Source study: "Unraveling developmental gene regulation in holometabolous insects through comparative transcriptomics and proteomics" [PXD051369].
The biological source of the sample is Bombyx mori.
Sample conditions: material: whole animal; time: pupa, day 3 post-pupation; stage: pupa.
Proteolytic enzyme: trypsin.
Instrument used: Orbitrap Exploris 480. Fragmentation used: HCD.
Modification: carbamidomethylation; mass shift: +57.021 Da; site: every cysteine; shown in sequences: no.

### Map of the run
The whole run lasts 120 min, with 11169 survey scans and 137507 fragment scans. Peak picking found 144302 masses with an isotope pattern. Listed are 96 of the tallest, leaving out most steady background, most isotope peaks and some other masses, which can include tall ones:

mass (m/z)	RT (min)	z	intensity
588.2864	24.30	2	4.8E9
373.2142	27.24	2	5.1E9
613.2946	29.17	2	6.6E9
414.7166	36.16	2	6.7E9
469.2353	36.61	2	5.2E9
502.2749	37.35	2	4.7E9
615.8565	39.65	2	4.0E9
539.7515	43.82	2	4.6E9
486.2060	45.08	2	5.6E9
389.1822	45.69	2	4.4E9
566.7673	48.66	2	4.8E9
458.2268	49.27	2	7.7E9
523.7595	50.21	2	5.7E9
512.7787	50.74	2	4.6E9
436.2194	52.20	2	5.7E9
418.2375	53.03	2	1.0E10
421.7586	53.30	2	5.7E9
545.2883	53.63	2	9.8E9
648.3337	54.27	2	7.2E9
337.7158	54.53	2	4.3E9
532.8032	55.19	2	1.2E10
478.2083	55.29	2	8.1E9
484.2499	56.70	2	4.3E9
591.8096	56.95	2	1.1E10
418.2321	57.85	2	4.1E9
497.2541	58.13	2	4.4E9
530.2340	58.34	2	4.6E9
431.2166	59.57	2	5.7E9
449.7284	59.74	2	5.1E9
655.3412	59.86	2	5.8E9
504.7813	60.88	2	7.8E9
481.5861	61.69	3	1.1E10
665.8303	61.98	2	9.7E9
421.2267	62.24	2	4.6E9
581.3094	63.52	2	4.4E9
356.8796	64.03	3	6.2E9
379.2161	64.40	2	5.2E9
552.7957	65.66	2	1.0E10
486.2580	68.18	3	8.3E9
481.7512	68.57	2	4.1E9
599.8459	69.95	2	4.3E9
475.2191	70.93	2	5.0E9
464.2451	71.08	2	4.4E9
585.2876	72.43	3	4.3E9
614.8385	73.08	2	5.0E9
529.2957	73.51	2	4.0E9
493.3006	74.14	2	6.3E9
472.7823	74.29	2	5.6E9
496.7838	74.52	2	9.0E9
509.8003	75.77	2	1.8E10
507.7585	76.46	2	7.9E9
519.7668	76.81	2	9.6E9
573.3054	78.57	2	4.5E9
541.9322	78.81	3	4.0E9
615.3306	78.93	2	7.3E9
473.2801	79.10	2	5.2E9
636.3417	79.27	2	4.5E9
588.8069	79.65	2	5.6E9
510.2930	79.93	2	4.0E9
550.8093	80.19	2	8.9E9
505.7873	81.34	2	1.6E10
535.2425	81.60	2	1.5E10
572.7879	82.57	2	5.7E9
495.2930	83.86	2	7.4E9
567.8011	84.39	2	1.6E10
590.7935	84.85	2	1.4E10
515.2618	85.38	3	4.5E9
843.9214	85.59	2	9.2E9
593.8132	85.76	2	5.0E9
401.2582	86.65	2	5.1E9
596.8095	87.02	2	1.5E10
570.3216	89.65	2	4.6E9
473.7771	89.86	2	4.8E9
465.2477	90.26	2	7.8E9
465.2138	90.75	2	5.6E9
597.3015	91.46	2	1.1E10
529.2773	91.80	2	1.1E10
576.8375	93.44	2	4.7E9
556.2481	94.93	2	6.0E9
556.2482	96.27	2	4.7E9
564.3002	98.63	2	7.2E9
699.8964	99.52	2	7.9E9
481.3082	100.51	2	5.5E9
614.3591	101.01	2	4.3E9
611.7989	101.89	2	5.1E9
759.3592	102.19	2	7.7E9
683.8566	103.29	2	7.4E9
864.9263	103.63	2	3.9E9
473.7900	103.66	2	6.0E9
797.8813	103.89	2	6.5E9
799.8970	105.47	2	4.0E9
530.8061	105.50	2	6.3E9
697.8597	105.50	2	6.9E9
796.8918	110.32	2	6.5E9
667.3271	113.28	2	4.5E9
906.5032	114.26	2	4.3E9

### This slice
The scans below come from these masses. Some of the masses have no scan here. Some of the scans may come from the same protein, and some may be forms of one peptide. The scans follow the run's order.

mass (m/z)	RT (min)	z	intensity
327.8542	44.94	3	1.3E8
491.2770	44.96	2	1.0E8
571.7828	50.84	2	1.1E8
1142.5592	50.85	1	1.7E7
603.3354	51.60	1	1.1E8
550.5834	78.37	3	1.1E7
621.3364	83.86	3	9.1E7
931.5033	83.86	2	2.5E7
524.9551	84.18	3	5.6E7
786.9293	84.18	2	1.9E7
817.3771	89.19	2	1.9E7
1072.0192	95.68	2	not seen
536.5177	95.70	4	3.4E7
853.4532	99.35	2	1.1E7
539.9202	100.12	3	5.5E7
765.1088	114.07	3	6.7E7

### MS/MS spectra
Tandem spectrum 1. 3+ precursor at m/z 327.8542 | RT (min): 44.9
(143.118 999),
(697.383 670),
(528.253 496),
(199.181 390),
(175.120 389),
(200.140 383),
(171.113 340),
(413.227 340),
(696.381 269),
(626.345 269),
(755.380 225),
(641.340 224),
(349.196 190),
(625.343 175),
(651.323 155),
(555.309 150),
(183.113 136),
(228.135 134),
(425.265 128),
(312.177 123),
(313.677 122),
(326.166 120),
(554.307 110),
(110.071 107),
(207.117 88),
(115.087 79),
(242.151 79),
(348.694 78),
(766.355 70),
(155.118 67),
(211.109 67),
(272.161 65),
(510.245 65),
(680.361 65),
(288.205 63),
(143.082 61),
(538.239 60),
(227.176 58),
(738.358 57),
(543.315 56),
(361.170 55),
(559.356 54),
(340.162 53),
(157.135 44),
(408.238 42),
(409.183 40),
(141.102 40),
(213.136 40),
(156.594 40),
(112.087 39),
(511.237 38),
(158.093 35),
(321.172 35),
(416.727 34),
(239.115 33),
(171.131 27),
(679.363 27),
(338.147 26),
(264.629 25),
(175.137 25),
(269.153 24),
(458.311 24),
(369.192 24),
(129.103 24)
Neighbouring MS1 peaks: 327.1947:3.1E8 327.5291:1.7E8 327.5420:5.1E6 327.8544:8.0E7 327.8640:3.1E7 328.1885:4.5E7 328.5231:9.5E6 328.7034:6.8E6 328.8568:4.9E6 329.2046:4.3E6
Possible identities: {"LINLDTHR": 0.99}
Protein: Carboxylesterase type B domain-containing protein (733006, A0A8R2M7F2)
Fragment assignments: 110.071: imm(H), 112.087: imm(R-NH3), 156.594: y2 2+, 158.093: y1-NH3, 175.120: y1, 199.181: a2, 207.117: y3 2+, 227.176: b2, 264.629: y4 2+, 312.177: y2, 321.172: y5 2+, 369.192: y6-H2O 2+, 413.227: y3, 510.245: y4-H2O, 528.253: y4, 641.340: y5, 738.358: y6-NH3, 755.380: y6
Likely also present: IGIAAEHIR [z=3] - 171.113: b2, 288.205: y2, 425.265: y3, 554.307: y4, 625.343: y5, 696.381: y6

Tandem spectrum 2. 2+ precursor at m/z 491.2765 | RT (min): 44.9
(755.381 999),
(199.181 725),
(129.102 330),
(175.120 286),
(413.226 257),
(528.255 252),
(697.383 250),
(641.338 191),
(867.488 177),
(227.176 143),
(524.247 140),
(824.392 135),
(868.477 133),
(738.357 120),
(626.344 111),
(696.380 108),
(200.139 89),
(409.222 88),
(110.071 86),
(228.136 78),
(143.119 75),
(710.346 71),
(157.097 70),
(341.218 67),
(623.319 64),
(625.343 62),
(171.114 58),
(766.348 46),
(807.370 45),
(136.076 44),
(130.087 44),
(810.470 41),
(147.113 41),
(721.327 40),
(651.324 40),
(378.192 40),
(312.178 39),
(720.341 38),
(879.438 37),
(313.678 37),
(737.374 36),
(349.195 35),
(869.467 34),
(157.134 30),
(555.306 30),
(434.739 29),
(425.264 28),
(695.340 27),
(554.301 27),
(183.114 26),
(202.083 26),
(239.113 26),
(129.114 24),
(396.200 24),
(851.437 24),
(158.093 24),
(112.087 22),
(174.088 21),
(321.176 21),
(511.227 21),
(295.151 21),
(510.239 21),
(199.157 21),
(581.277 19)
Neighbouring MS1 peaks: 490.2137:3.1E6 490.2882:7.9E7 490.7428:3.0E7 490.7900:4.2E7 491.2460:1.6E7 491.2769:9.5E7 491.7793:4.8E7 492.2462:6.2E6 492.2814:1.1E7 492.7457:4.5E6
Same neutral mass as scan 1, in a different charge state and at about the same time. The peaks in common include scan 1's b2, y1, y2, y3, y4, y5, y5 2+ and y6.
Possible identities: {"LINLDTHR": 0.99}
Protein: Carboxylesterase type B domain-containing protein (733006, A0A8R2M7F2)
Fragment assignments: 110.071: imm(H), 112.087: imm(R-NH3), 129.114: imm(R), 158.093: y1-NH3, 175.120: y1, 199.181: a2, 200.139: internal IN-CO, 227.176: b2, 228.136: internal IN, 239.113: internal TH, 295.151: y2-NH3, 312.178: y2, 321.176: y5 2+, 341.218: b3, 378.192: y6 2+, 396.200: y3-NH3, 413.226: y3, 434.739: y7 2+, 510.239: y4-H2O, 511.227: y4-NH3, 528.255: y4, 623.319: y5-H2O, 641.338: y5, 737.374: y6-H2O, 738.357: y6-NH3, 755.381: y6, 851.437: y7-NH3, 868.477: y7

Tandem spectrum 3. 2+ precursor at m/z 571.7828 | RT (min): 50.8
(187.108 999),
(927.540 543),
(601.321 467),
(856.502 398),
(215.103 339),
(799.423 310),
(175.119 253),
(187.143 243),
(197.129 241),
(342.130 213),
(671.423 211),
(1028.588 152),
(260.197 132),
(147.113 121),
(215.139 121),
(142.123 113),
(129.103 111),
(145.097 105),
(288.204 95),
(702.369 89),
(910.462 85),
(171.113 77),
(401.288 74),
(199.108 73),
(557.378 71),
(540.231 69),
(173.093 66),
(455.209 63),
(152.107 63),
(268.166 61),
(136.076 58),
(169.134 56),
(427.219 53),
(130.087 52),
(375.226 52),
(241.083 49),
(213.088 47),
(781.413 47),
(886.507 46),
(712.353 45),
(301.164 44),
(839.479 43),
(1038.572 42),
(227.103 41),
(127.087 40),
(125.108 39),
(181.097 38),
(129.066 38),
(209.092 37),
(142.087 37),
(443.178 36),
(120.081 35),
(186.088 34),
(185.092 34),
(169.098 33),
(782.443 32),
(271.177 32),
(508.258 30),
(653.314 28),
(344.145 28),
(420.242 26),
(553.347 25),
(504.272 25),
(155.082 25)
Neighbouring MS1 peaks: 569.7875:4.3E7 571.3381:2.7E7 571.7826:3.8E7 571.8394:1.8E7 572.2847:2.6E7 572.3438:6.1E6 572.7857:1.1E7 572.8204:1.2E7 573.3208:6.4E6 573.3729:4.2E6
Possible identities: {"DVEPTPEDIK": 0.99}
Protein: Carboxylesterase type B domain-containing protein (733006, A0A8R2M7F2)
Fragment assignments: 129.103: y1-H2O, 130.087: y1-NH3, 147.113: y1, 187.108: a2, 215.103: b2, 260.197: y2, 301.164: y5 2+, 342.130: internal PED, 344.145: b3, 375.226: y3, 427.219: internal VEPT, 443.178: internal TPED, 504.272: y4, 540.231: internal PTPED, 601.321: y5, 653.314: internal PTPEDI, 702.369: y6, 781.413: y7-H2O, 799.423: y7, 910.462: y8-H2O

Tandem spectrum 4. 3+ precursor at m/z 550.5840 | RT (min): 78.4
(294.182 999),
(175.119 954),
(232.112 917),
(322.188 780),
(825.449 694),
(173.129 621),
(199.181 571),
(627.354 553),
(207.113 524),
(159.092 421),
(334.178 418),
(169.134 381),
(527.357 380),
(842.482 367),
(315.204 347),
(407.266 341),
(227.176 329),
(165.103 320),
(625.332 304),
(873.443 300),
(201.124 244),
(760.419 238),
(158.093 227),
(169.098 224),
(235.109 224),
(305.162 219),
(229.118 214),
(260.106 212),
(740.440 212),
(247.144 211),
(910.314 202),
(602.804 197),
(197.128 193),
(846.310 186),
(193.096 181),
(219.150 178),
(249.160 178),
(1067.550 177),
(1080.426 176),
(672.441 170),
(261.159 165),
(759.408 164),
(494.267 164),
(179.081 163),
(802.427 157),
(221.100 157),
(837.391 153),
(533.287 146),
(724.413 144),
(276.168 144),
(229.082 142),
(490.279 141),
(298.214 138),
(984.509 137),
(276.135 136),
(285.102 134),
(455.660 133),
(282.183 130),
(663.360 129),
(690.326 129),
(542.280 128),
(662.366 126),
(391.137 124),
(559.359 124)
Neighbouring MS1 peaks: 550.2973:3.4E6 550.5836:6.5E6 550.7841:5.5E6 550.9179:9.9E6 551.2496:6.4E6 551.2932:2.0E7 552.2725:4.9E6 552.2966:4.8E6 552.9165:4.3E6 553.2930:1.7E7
Possible identities: {"YAM(+15.99)HM(+15.99)DELGYLFK": 0.99}
Protein: Carboxylesterase type B domain-containing protein (733006, A0A8R2M7F2)
Fragment assignments: 207.113: a2, 235.109: b2, 260.106: b4 2+, 294.182: y2, 334.178: internal LGY, 391.137: b6 2+, 407.266: y3, 455.660: b7 2+, 627.354: y5, 740.440: y6, 846.310: b7-CH4SO, 910.314: b7, 984.509: y8, 1067.550: y9-CH4SO, 1080.426: b9

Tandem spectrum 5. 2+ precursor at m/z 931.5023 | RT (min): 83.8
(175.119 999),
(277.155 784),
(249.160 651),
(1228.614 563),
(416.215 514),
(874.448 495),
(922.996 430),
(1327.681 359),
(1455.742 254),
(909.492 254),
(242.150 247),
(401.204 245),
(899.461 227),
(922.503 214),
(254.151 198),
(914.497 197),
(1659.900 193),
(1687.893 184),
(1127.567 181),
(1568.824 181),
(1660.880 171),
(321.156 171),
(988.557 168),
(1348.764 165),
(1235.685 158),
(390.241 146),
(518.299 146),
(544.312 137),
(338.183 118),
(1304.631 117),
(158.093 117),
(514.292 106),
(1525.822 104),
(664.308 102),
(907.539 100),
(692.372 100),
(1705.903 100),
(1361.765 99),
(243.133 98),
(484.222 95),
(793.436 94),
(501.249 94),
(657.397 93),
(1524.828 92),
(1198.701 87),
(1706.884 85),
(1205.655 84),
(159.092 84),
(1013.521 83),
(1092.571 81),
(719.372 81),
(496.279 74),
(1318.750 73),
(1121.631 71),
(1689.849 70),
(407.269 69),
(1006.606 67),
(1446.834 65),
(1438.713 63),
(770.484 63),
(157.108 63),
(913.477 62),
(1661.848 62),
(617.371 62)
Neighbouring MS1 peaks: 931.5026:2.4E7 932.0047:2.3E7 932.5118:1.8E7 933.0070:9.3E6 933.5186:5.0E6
Possible identities: {"YLLQVTNRPIYYYR": 0.99}
Protein: Carboxylesterase type B domain-containing protein (733006, A0A8R2M7F2)
Fragment assignments: 157.108: y1-H2O, 158.093: y1-NH3, 175.119: y1, 242.150: internal LQ, 249.160: a2, 277.155: b2, 321.156: y2-NH3, 338.183: y2, 390.241: b3, 484.222: y3-NH3, 501.249: y3, 518.299: b4, 617.371: b5, 664.308: y4, 793.436: y12 2+, 874.448: y6, 922.503: parent-H2O 2+, 922.996: parent-NH3 2+, 988.557: b8, 1013.521: y7-NH3, 1127.567: y8-NH3, 1198.701: b10, 1228.614: y9-NH3, 1327.681: y10-NH3, 1361.765: b11, 1455.742: y11-NH3, 1524.828: b12, 1525.822: b12 isotope, 1568.824: y12-NH3, 1659.900: a13, 1687.893: b13
Likely also present: GTIEIINDVHILKPGDK [z=2] - 401.204: b4, 416.215: y4, 514.292: b5, 544.312: y5, 657.397: y6, 770.484: y7, 907.539: y8, 1006.606: y9, 1092.571: b10, 1121.631: y10, 1205.655: b11, 1235.685: y11, 1318.750: b12, 1348.764: y12, 1446.834: b13

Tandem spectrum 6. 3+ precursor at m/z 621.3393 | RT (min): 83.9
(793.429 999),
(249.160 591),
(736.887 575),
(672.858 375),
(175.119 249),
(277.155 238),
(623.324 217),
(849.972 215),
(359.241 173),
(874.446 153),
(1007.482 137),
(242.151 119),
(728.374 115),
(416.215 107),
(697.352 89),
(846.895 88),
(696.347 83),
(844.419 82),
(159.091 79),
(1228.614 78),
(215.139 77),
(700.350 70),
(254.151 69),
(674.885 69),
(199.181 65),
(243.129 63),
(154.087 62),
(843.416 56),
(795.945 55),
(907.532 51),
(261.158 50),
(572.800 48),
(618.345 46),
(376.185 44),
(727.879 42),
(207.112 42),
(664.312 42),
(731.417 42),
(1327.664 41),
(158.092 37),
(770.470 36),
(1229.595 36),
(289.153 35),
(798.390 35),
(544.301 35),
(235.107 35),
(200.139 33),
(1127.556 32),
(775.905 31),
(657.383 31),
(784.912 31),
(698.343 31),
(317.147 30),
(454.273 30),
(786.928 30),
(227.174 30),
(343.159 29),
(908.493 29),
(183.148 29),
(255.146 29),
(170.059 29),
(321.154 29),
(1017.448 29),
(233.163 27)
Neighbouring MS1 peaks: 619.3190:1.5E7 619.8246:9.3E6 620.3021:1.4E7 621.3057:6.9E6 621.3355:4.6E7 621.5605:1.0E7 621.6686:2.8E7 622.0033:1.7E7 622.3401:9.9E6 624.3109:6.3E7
The same neutral mass as scan 5, in a different charge state and at about the same time. Shared peaks include that scan's b2, y1, y4, y6 and y12 2+.
Possible identities: {"YLLQVTNRPIYYYR": 0.99}
Protein: Carboxylesterase type B domain-containing protein (733006, A0A8R2M7F2)
Fragment assignments: 158.092: y1-NH3, 175.119: y1, 199.181: internal LL-CO, 227.174: internal LL, 242.151: internal LQ, 249.160: a2, 277.155: b2, 321.154: y2-NH3, 572.800: y8 2+, 623.324: y9 2+, 664.312: y4, 672.858: y10 2+, 727.879: y11-H2O 2+, 728.374: y11-NH3 2+, 736.887: y11 2+, 784.912: y12-NH3 2+, 793.429: y12 2+, 849.972: y13 2+, 874.446: y6, 1127.556: y8-NH3, 1228.614: y9-NH3

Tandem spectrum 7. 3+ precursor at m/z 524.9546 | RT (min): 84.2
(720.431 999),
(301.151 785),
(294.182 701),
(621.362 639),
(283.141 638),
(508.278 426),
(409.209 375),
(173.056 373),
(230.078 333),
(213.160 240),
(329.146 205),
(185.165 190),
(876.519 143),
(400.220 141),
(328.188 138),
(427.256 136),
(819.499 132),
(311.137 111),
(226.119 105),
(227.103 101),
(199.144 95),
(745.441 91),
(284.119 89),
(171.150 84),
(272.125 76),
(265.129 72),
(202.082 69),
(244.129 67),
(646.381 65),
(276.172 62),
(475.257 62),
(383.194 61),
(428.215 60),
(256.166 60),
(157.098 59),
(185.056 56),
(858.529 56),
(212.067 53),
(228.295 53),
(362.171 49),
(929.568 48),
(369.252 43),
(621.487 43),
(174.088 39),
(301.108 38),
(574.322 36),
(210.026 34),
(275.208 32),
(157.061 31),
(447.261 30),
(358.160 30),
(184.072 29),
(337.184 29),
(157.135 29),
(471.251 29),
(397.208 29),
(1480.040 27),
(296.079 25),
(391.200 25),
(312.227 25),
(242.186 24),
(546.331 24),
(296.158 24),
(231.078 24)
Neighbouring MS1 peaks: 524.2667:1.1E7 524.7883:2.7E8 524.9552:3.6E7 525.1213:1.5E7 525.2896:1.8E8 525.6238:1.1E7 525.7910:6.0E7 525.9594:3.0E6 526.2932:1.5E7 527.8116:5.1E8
Possible identities: {"NSEEALAIVEEIKK": 0.90}
Protein: Carboxylesterase type B domain-containing protein (733006, A0A8R2M7F2)
Fragment assignments: 174.088: a2, 184.072: b2-H2O, 185.056: b2-NH3, 202.082: b2, 275.208: y2, 646.381: y5, 745.441: y6, 858.529: y7, 929.568: y8

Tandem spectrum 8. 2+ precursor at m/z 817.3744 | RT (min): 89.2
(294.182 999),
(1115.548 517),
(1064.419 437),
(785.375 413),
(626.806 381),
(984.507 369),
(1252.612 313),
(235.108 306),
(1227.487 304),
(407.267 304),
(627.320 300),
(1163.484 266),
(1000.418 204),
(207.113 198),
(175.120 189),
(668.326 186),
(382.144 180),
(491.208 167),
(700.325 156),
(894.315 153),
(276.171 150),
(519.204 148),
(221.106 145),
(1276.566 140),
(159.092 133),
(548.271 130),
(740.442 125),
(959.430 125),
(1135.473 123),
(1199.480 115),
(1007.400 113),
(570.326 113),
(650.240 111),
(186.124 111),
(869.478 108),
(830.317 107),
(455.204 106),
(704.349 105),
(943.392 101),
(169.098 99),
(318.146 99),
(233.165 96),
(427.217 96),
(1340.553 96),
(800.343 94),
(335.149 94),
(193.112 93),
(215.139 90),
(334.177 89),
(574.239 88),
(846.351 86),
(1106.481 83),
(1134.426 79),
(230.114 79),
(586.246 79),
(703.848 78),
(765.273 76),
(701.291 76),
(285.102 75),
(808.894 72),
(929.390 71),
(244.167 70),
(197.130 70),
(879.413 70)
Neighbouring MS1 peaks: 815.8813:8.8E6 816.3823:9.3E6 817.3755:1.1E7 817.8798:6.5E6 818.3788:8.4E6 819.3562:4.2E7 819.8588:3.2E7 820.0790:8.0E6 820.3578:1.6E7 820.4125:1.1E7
Relative to scan 4, this peptide measures about 16.00 Da lighter. The peaks in common include that scan's b2, y2, y3, y6 and y8. Shifted by that mass: scan 4's b7 to 894.315, b9 to 1064.419.
Possible identities: {"YAM(+15.99)HMDELGYLFK": 0.99}
Protein: Carboxylesterase type B domain-containing protein (733006, A0A8R2M7F2)
Fragment assignments: 207.113: a2, 235.108: b2, 276.171: y2-H2O, 285.102: internal M(+15.99)H, 294.182: y2, 318.146: b3-CH4SO, 334.177: internal LGY, 382.144: b3, 407.267: y3, 455.204: b4-CH4SO, 491.208: a4, 519.204: b4, 570.326: y4, 586.246: b5-CH4SO, 626.806: y10 2+, 650.240: b5, 668.326: y11-CH4SO 2+, 700.325: y11 2+, 740.442: y6, 765.273: b6, 785.375: parent-CH4SO 2+, 830.317: b7-CH4SO, 869.478: y7, 894.315: b7, 984.507: y8, 1000.418: b9-CH4SO, 1007.400: b8, 1064.419: b9, 1115.548: y9, 1163.484: b10-CH4SO, 1227.487: b10, 1252.612: y10, 1276.566: b11-CH4SO

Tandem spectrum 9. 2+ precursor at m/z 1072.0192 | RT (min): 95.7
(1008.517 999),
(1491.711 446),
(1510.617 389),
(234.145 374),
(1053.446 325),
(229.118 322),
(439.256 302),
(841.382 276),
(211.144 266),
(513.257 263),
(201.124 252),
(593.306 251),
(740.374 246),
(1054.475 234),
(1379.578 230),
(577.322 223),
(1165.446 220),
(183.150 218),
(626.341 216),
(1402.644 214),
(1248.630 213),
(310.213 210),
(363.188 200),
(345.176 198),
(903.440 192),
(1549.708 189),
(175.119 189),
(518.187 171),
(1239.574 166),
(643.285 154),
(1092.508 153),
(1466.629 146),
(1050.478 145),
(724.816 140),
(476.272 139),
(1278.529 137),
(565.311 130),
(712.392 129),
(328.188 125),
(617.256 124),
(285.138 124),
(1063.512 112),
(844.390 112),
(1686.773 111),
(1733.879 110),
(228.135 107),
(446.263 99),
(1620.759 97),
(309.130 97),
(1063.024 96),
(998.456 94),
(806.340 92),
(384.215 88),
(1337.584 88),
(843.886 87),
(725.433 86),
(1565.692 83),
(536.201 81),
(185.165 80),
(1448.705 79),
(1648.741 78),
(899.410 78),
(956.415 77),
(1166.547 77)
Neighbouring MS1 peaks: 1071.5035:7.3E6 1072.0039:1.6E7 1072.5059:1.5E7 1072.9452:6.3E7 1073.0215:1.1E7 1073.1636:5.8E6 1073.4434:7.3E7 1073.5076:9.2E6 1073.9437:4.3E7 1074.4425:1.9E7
Possible identities: {"GNHTGVESLPEYFHLLSDK": 0.60, "CHWTRAPALTRCMQAQR": 0.15}
Different peptides fit this precursor.
Protein: Carboxylesterase type B domain-containing protein (733006, A0A8R2M7F2), if the peptide is right
Fragment assignments, taking the likeliest candidate: 309.130: b3, 712.392: y6, 1063.024: parent-H2O 2+, 1063.512: parent-NH3 2+, 1248.630: y10, 1733.879: y15

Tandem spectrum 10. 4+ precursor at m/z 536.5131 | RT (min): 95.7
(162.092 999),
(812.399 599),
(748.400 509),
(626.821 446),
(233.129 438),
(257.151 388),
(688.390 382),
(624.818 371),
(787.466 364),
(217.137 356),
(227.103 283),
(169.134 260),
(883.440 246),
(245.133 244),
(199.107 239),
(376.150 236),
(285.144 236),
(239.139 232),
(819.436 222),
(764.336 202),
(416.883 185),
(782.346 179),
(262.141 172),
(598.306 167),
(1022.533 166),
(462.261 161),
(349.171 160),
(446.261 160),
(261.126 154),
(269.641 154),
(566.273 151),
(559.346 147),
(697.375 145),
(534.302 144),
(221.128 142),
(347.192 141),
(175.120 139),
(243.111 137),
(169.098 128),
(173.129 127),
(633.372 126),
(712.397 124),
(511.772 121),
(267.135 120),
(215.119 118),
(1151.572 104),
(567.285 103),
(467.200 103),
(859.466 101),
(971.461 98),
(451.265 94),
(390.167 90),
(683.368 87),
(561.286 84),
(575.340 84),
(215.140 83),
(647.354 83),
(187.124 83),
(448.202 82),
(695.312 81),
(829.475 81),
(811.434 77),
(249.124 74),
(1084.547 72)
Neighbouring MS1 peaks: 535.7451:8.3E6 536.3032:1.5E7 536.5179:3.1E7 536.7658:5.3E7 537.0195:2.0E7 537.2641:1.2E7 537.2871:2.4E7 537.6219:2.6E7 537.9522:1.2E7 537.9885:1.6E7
Possible identities: {"GNHTGVESLPEYFHLLSDK": 0.90}
Protein: Carboxylesterase type B domain-containing protein (733006, A0A8R2M7F2)
Fragment assignments: 262.141: y2, 349.171: y3, 390.167: internal PEY, 416.883: y10 3+, 448.202: internal YFH, 451.265: internal HLLS, 462.261: y4, 467.200: b5, 511.772: y8 2+, 566.273: b6, 567.285: y9-H2O 2+, 575.340: y5, 624.818: y10 2+, 695.312: b7, 712.397: y6, 764.336: b8-H2O, 782.346: b8, 859.466: y7, 1022.533: y8, 1151.572: y9
Likely also present: LMLPALCHLAVEDK [z=3] - 245.133: b2, 561.286: y5, 811.434: y7, 971.461: y8, 1084.547: y9

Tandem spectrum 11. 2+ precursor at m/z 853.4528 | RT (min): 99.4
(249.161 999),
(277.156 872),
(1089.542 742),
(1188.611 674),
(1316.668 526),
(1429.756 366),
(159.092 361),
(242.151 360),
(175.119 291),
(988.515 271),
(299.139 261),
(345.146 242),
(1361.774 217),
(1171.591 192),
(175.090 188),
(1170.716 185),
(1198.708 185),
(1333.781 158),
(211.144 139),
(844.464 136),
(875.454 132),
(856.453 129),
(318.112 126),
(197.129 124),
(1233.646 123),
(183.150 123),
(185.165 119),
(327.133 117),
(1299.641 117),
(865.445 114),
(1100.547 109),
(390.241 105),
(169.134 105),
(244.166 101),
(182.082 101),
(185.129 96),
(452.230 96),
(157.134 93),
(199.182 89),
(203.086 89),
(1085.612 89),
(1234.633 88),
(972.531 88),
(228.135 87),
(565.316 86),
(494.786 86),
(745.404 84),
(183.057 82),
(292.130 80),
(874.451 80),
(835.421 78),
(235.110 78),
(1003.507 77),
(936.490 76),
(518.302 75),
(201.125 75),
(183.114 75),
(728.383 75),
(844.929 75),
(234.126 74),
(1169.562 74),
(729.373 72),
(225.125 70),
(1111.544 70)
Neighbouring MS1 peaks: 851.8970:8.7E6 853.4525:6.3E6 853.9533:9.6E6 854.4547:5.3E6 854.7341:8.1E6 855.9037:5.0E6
Compared with scan 5, this peptide measures about 156.10 Da lighter. The peaks in common include scan 5's b2, b3, b4, b10 and b11. Moved by the same mass: that scan's y2 to 182.082 (y1 here), y3 to 345.146 (y2 here).
Possible identities: {"YLLQVTNRPIYYY": 0.99}
Protein: Carboxylesterase type B domain-containing protein (733006, A0A8R2M7F2)
Fragment assignments: 182.082: y1, 183.114: internal VT-H2O, 183.150: internal PI-CO, 201.125: internal VT, 211.144: internal PI, 228.135: internal QV, 242.151: internal LQ, 249.161: a2, 277.156: b2, 345.146: y2, 390.241: b3, 494.786: b8 2+, 518.302: b4, 874.451: y6, 1085.612: b9, 1089.542: y8, 1171.591: y9-NH3, 1188.611: y9, 1198.708: b10, 1299.641: y10-NH3, 1316.668: y10, 1361.774: b11, 1429.756: y11

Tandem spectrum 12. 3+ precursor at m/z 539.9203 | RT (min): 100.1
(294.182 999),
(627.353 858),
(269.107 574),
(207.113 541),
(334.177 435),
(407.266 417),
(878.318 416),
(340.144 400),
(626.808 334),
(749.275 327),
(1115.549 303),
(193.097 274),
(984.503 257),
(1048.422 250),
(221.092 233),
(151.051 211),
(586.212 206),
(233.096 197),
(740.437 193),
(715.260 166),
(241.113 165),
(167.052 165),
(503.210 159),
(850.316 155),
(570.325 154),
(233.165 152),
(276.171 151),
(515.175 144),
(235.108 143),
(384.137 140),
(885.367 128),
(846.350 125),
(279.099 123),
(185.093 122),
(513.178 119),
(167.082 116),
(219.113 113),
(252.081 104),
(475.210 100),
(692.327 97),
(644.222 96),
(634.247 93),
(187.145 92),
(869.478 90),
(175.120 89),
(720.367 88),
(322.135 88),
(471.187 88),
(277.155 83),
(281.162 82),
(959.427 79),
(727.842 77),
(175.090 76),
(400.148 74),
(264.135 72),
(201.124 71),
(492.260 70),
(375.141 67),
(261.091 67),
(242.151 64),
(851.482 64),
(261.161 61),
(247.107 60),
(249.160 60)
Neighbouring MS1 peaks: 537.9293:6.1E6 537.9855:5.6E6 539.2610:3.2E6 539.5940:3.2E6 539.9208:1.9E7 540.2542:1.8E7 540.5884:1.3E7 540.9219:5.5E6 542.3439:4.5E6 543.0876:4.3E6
Relative to scan 8, this peptide measures about 16.00 Da lighter. The peaks in common include that scan's y2, y3, y4, y6, y7, y8, y9 and y10 2+. Moved by the same mass: scan 8's b4 to 503.210, b5 to 634.247, b6 to 749.275, b7 to 878.318, b9 to 1048.422.
Possible identities: {"YAMHMDELGYLFK": 0.99}
Protein: Carboxylesterase type B domain-containing protein (733006, A0A8R2M7F2)
Fragment assignments: 193.097: internal GY-CO, 207.113: a2, 221.092: internal GY, 233.165: internal LF-CO, 235.108: b2, 241.113: internal MH-CO, 261.161: internal LF, 269.107: internal MH, 276.171: y2-H2O, 277.155: y2-NH3, 294.182: y2, 334.177: internal LGY, 340.144: internal AMH, 375.141: b6 2+, 384.137: internal HMD, 400.148: internal MHM, 407.266: y3, 471.187: internal AMHM, 475.210: a4, 503.210: b4, 513.178: internal HMDE, 515.175: internal MHMD, 570.325: y4, 626.808: y10 2+, 627.353: y5, 634.247: b5, 692.327: y11 2+, 727.842: y12 2+, 740.437: y6, 749.275: b6, 869.478: y7, 878.318: b7, 984.503: y8, 1048.422: b9, 1115.549: y9

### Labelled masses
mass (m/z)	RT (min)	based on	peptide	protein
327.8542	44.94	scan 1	LINLDTHR	Carboxylesterase type B domain-containing protein (A0A8R2M7F2)
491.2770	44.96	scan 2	LINLDTHR	Carboxylesterase type B domain-containing protein (A0A8R2M7F2)
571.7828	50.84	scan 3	DVEPTPEDIK	Carboxylesterase type B domain-containing protein (A0A8R2M7F2)
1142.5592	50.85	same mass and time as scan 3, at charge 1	DVEPTPEDIK	Carboxylesterase type B domain-containing protein (A0A8R2M7F2)
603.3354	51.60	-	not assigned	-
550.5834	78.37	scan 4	YAM(+15.99)HM(+15.99)DELGYLFK	Carboxylesterase type B domain-containing protein (A0A8R2M7F2)
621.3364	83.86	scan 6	YLLQVTNRPIYYYR	Carboxylesterase type B domain-containing protein (A0A8R2M7F2)
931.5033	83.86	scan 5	YLLQVTNRPIYYYR	Carboxylesterase type B domain-containing protein (A0A8R2M7F2)
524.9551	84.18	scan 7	NSEEALAIVEEIKK	Carboxylesterase type B domain-containing protein (A0A8R2M7F2)
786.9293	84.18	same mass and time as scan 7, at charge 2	NSEEALAIVEEIKK	Carboxylesterase type B domain-containing protein (A0A8R2M7F2)
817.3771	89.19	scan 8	YAM(+15.99)HMDELGYLFK	Carboxylesterase type B domain-containing protein (A0A8R2M7F2)
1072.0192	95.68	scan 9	GNHTGVESLPEYFHLLSDK (uncertain)	Carboxylesterase type B domain-containing protein (A0A8R2M7F2), if the peptide is right
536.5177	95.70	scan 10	GNHTGVESLPEYFHLLSDK	Carboxylesterase type B domain-containing protein (A0A8R2M7F2)
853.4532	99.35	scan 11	YLLQVTNRPIYYY	Carboxylesterase type B domain-containing protein (A0A8R2M7F2)
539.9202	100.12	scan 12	YAMHMDELGYLFK	Carboxylesterase type B domain-containing protein (A0A8R2M7F2)
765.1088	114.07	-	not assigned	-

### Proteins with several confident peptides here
- Scans 1, 2, 3, 4, 5, 6, 7, 8, 10, 11 and 12: 7 peptides of Carboxylesterase type B domain-containing protein (733006, A0A8R2M7F2). These scans cover residues 448-461, 466-492, 496-509, 530-542 and 548-557 of its 843 residues. Scan 9 may belong here too.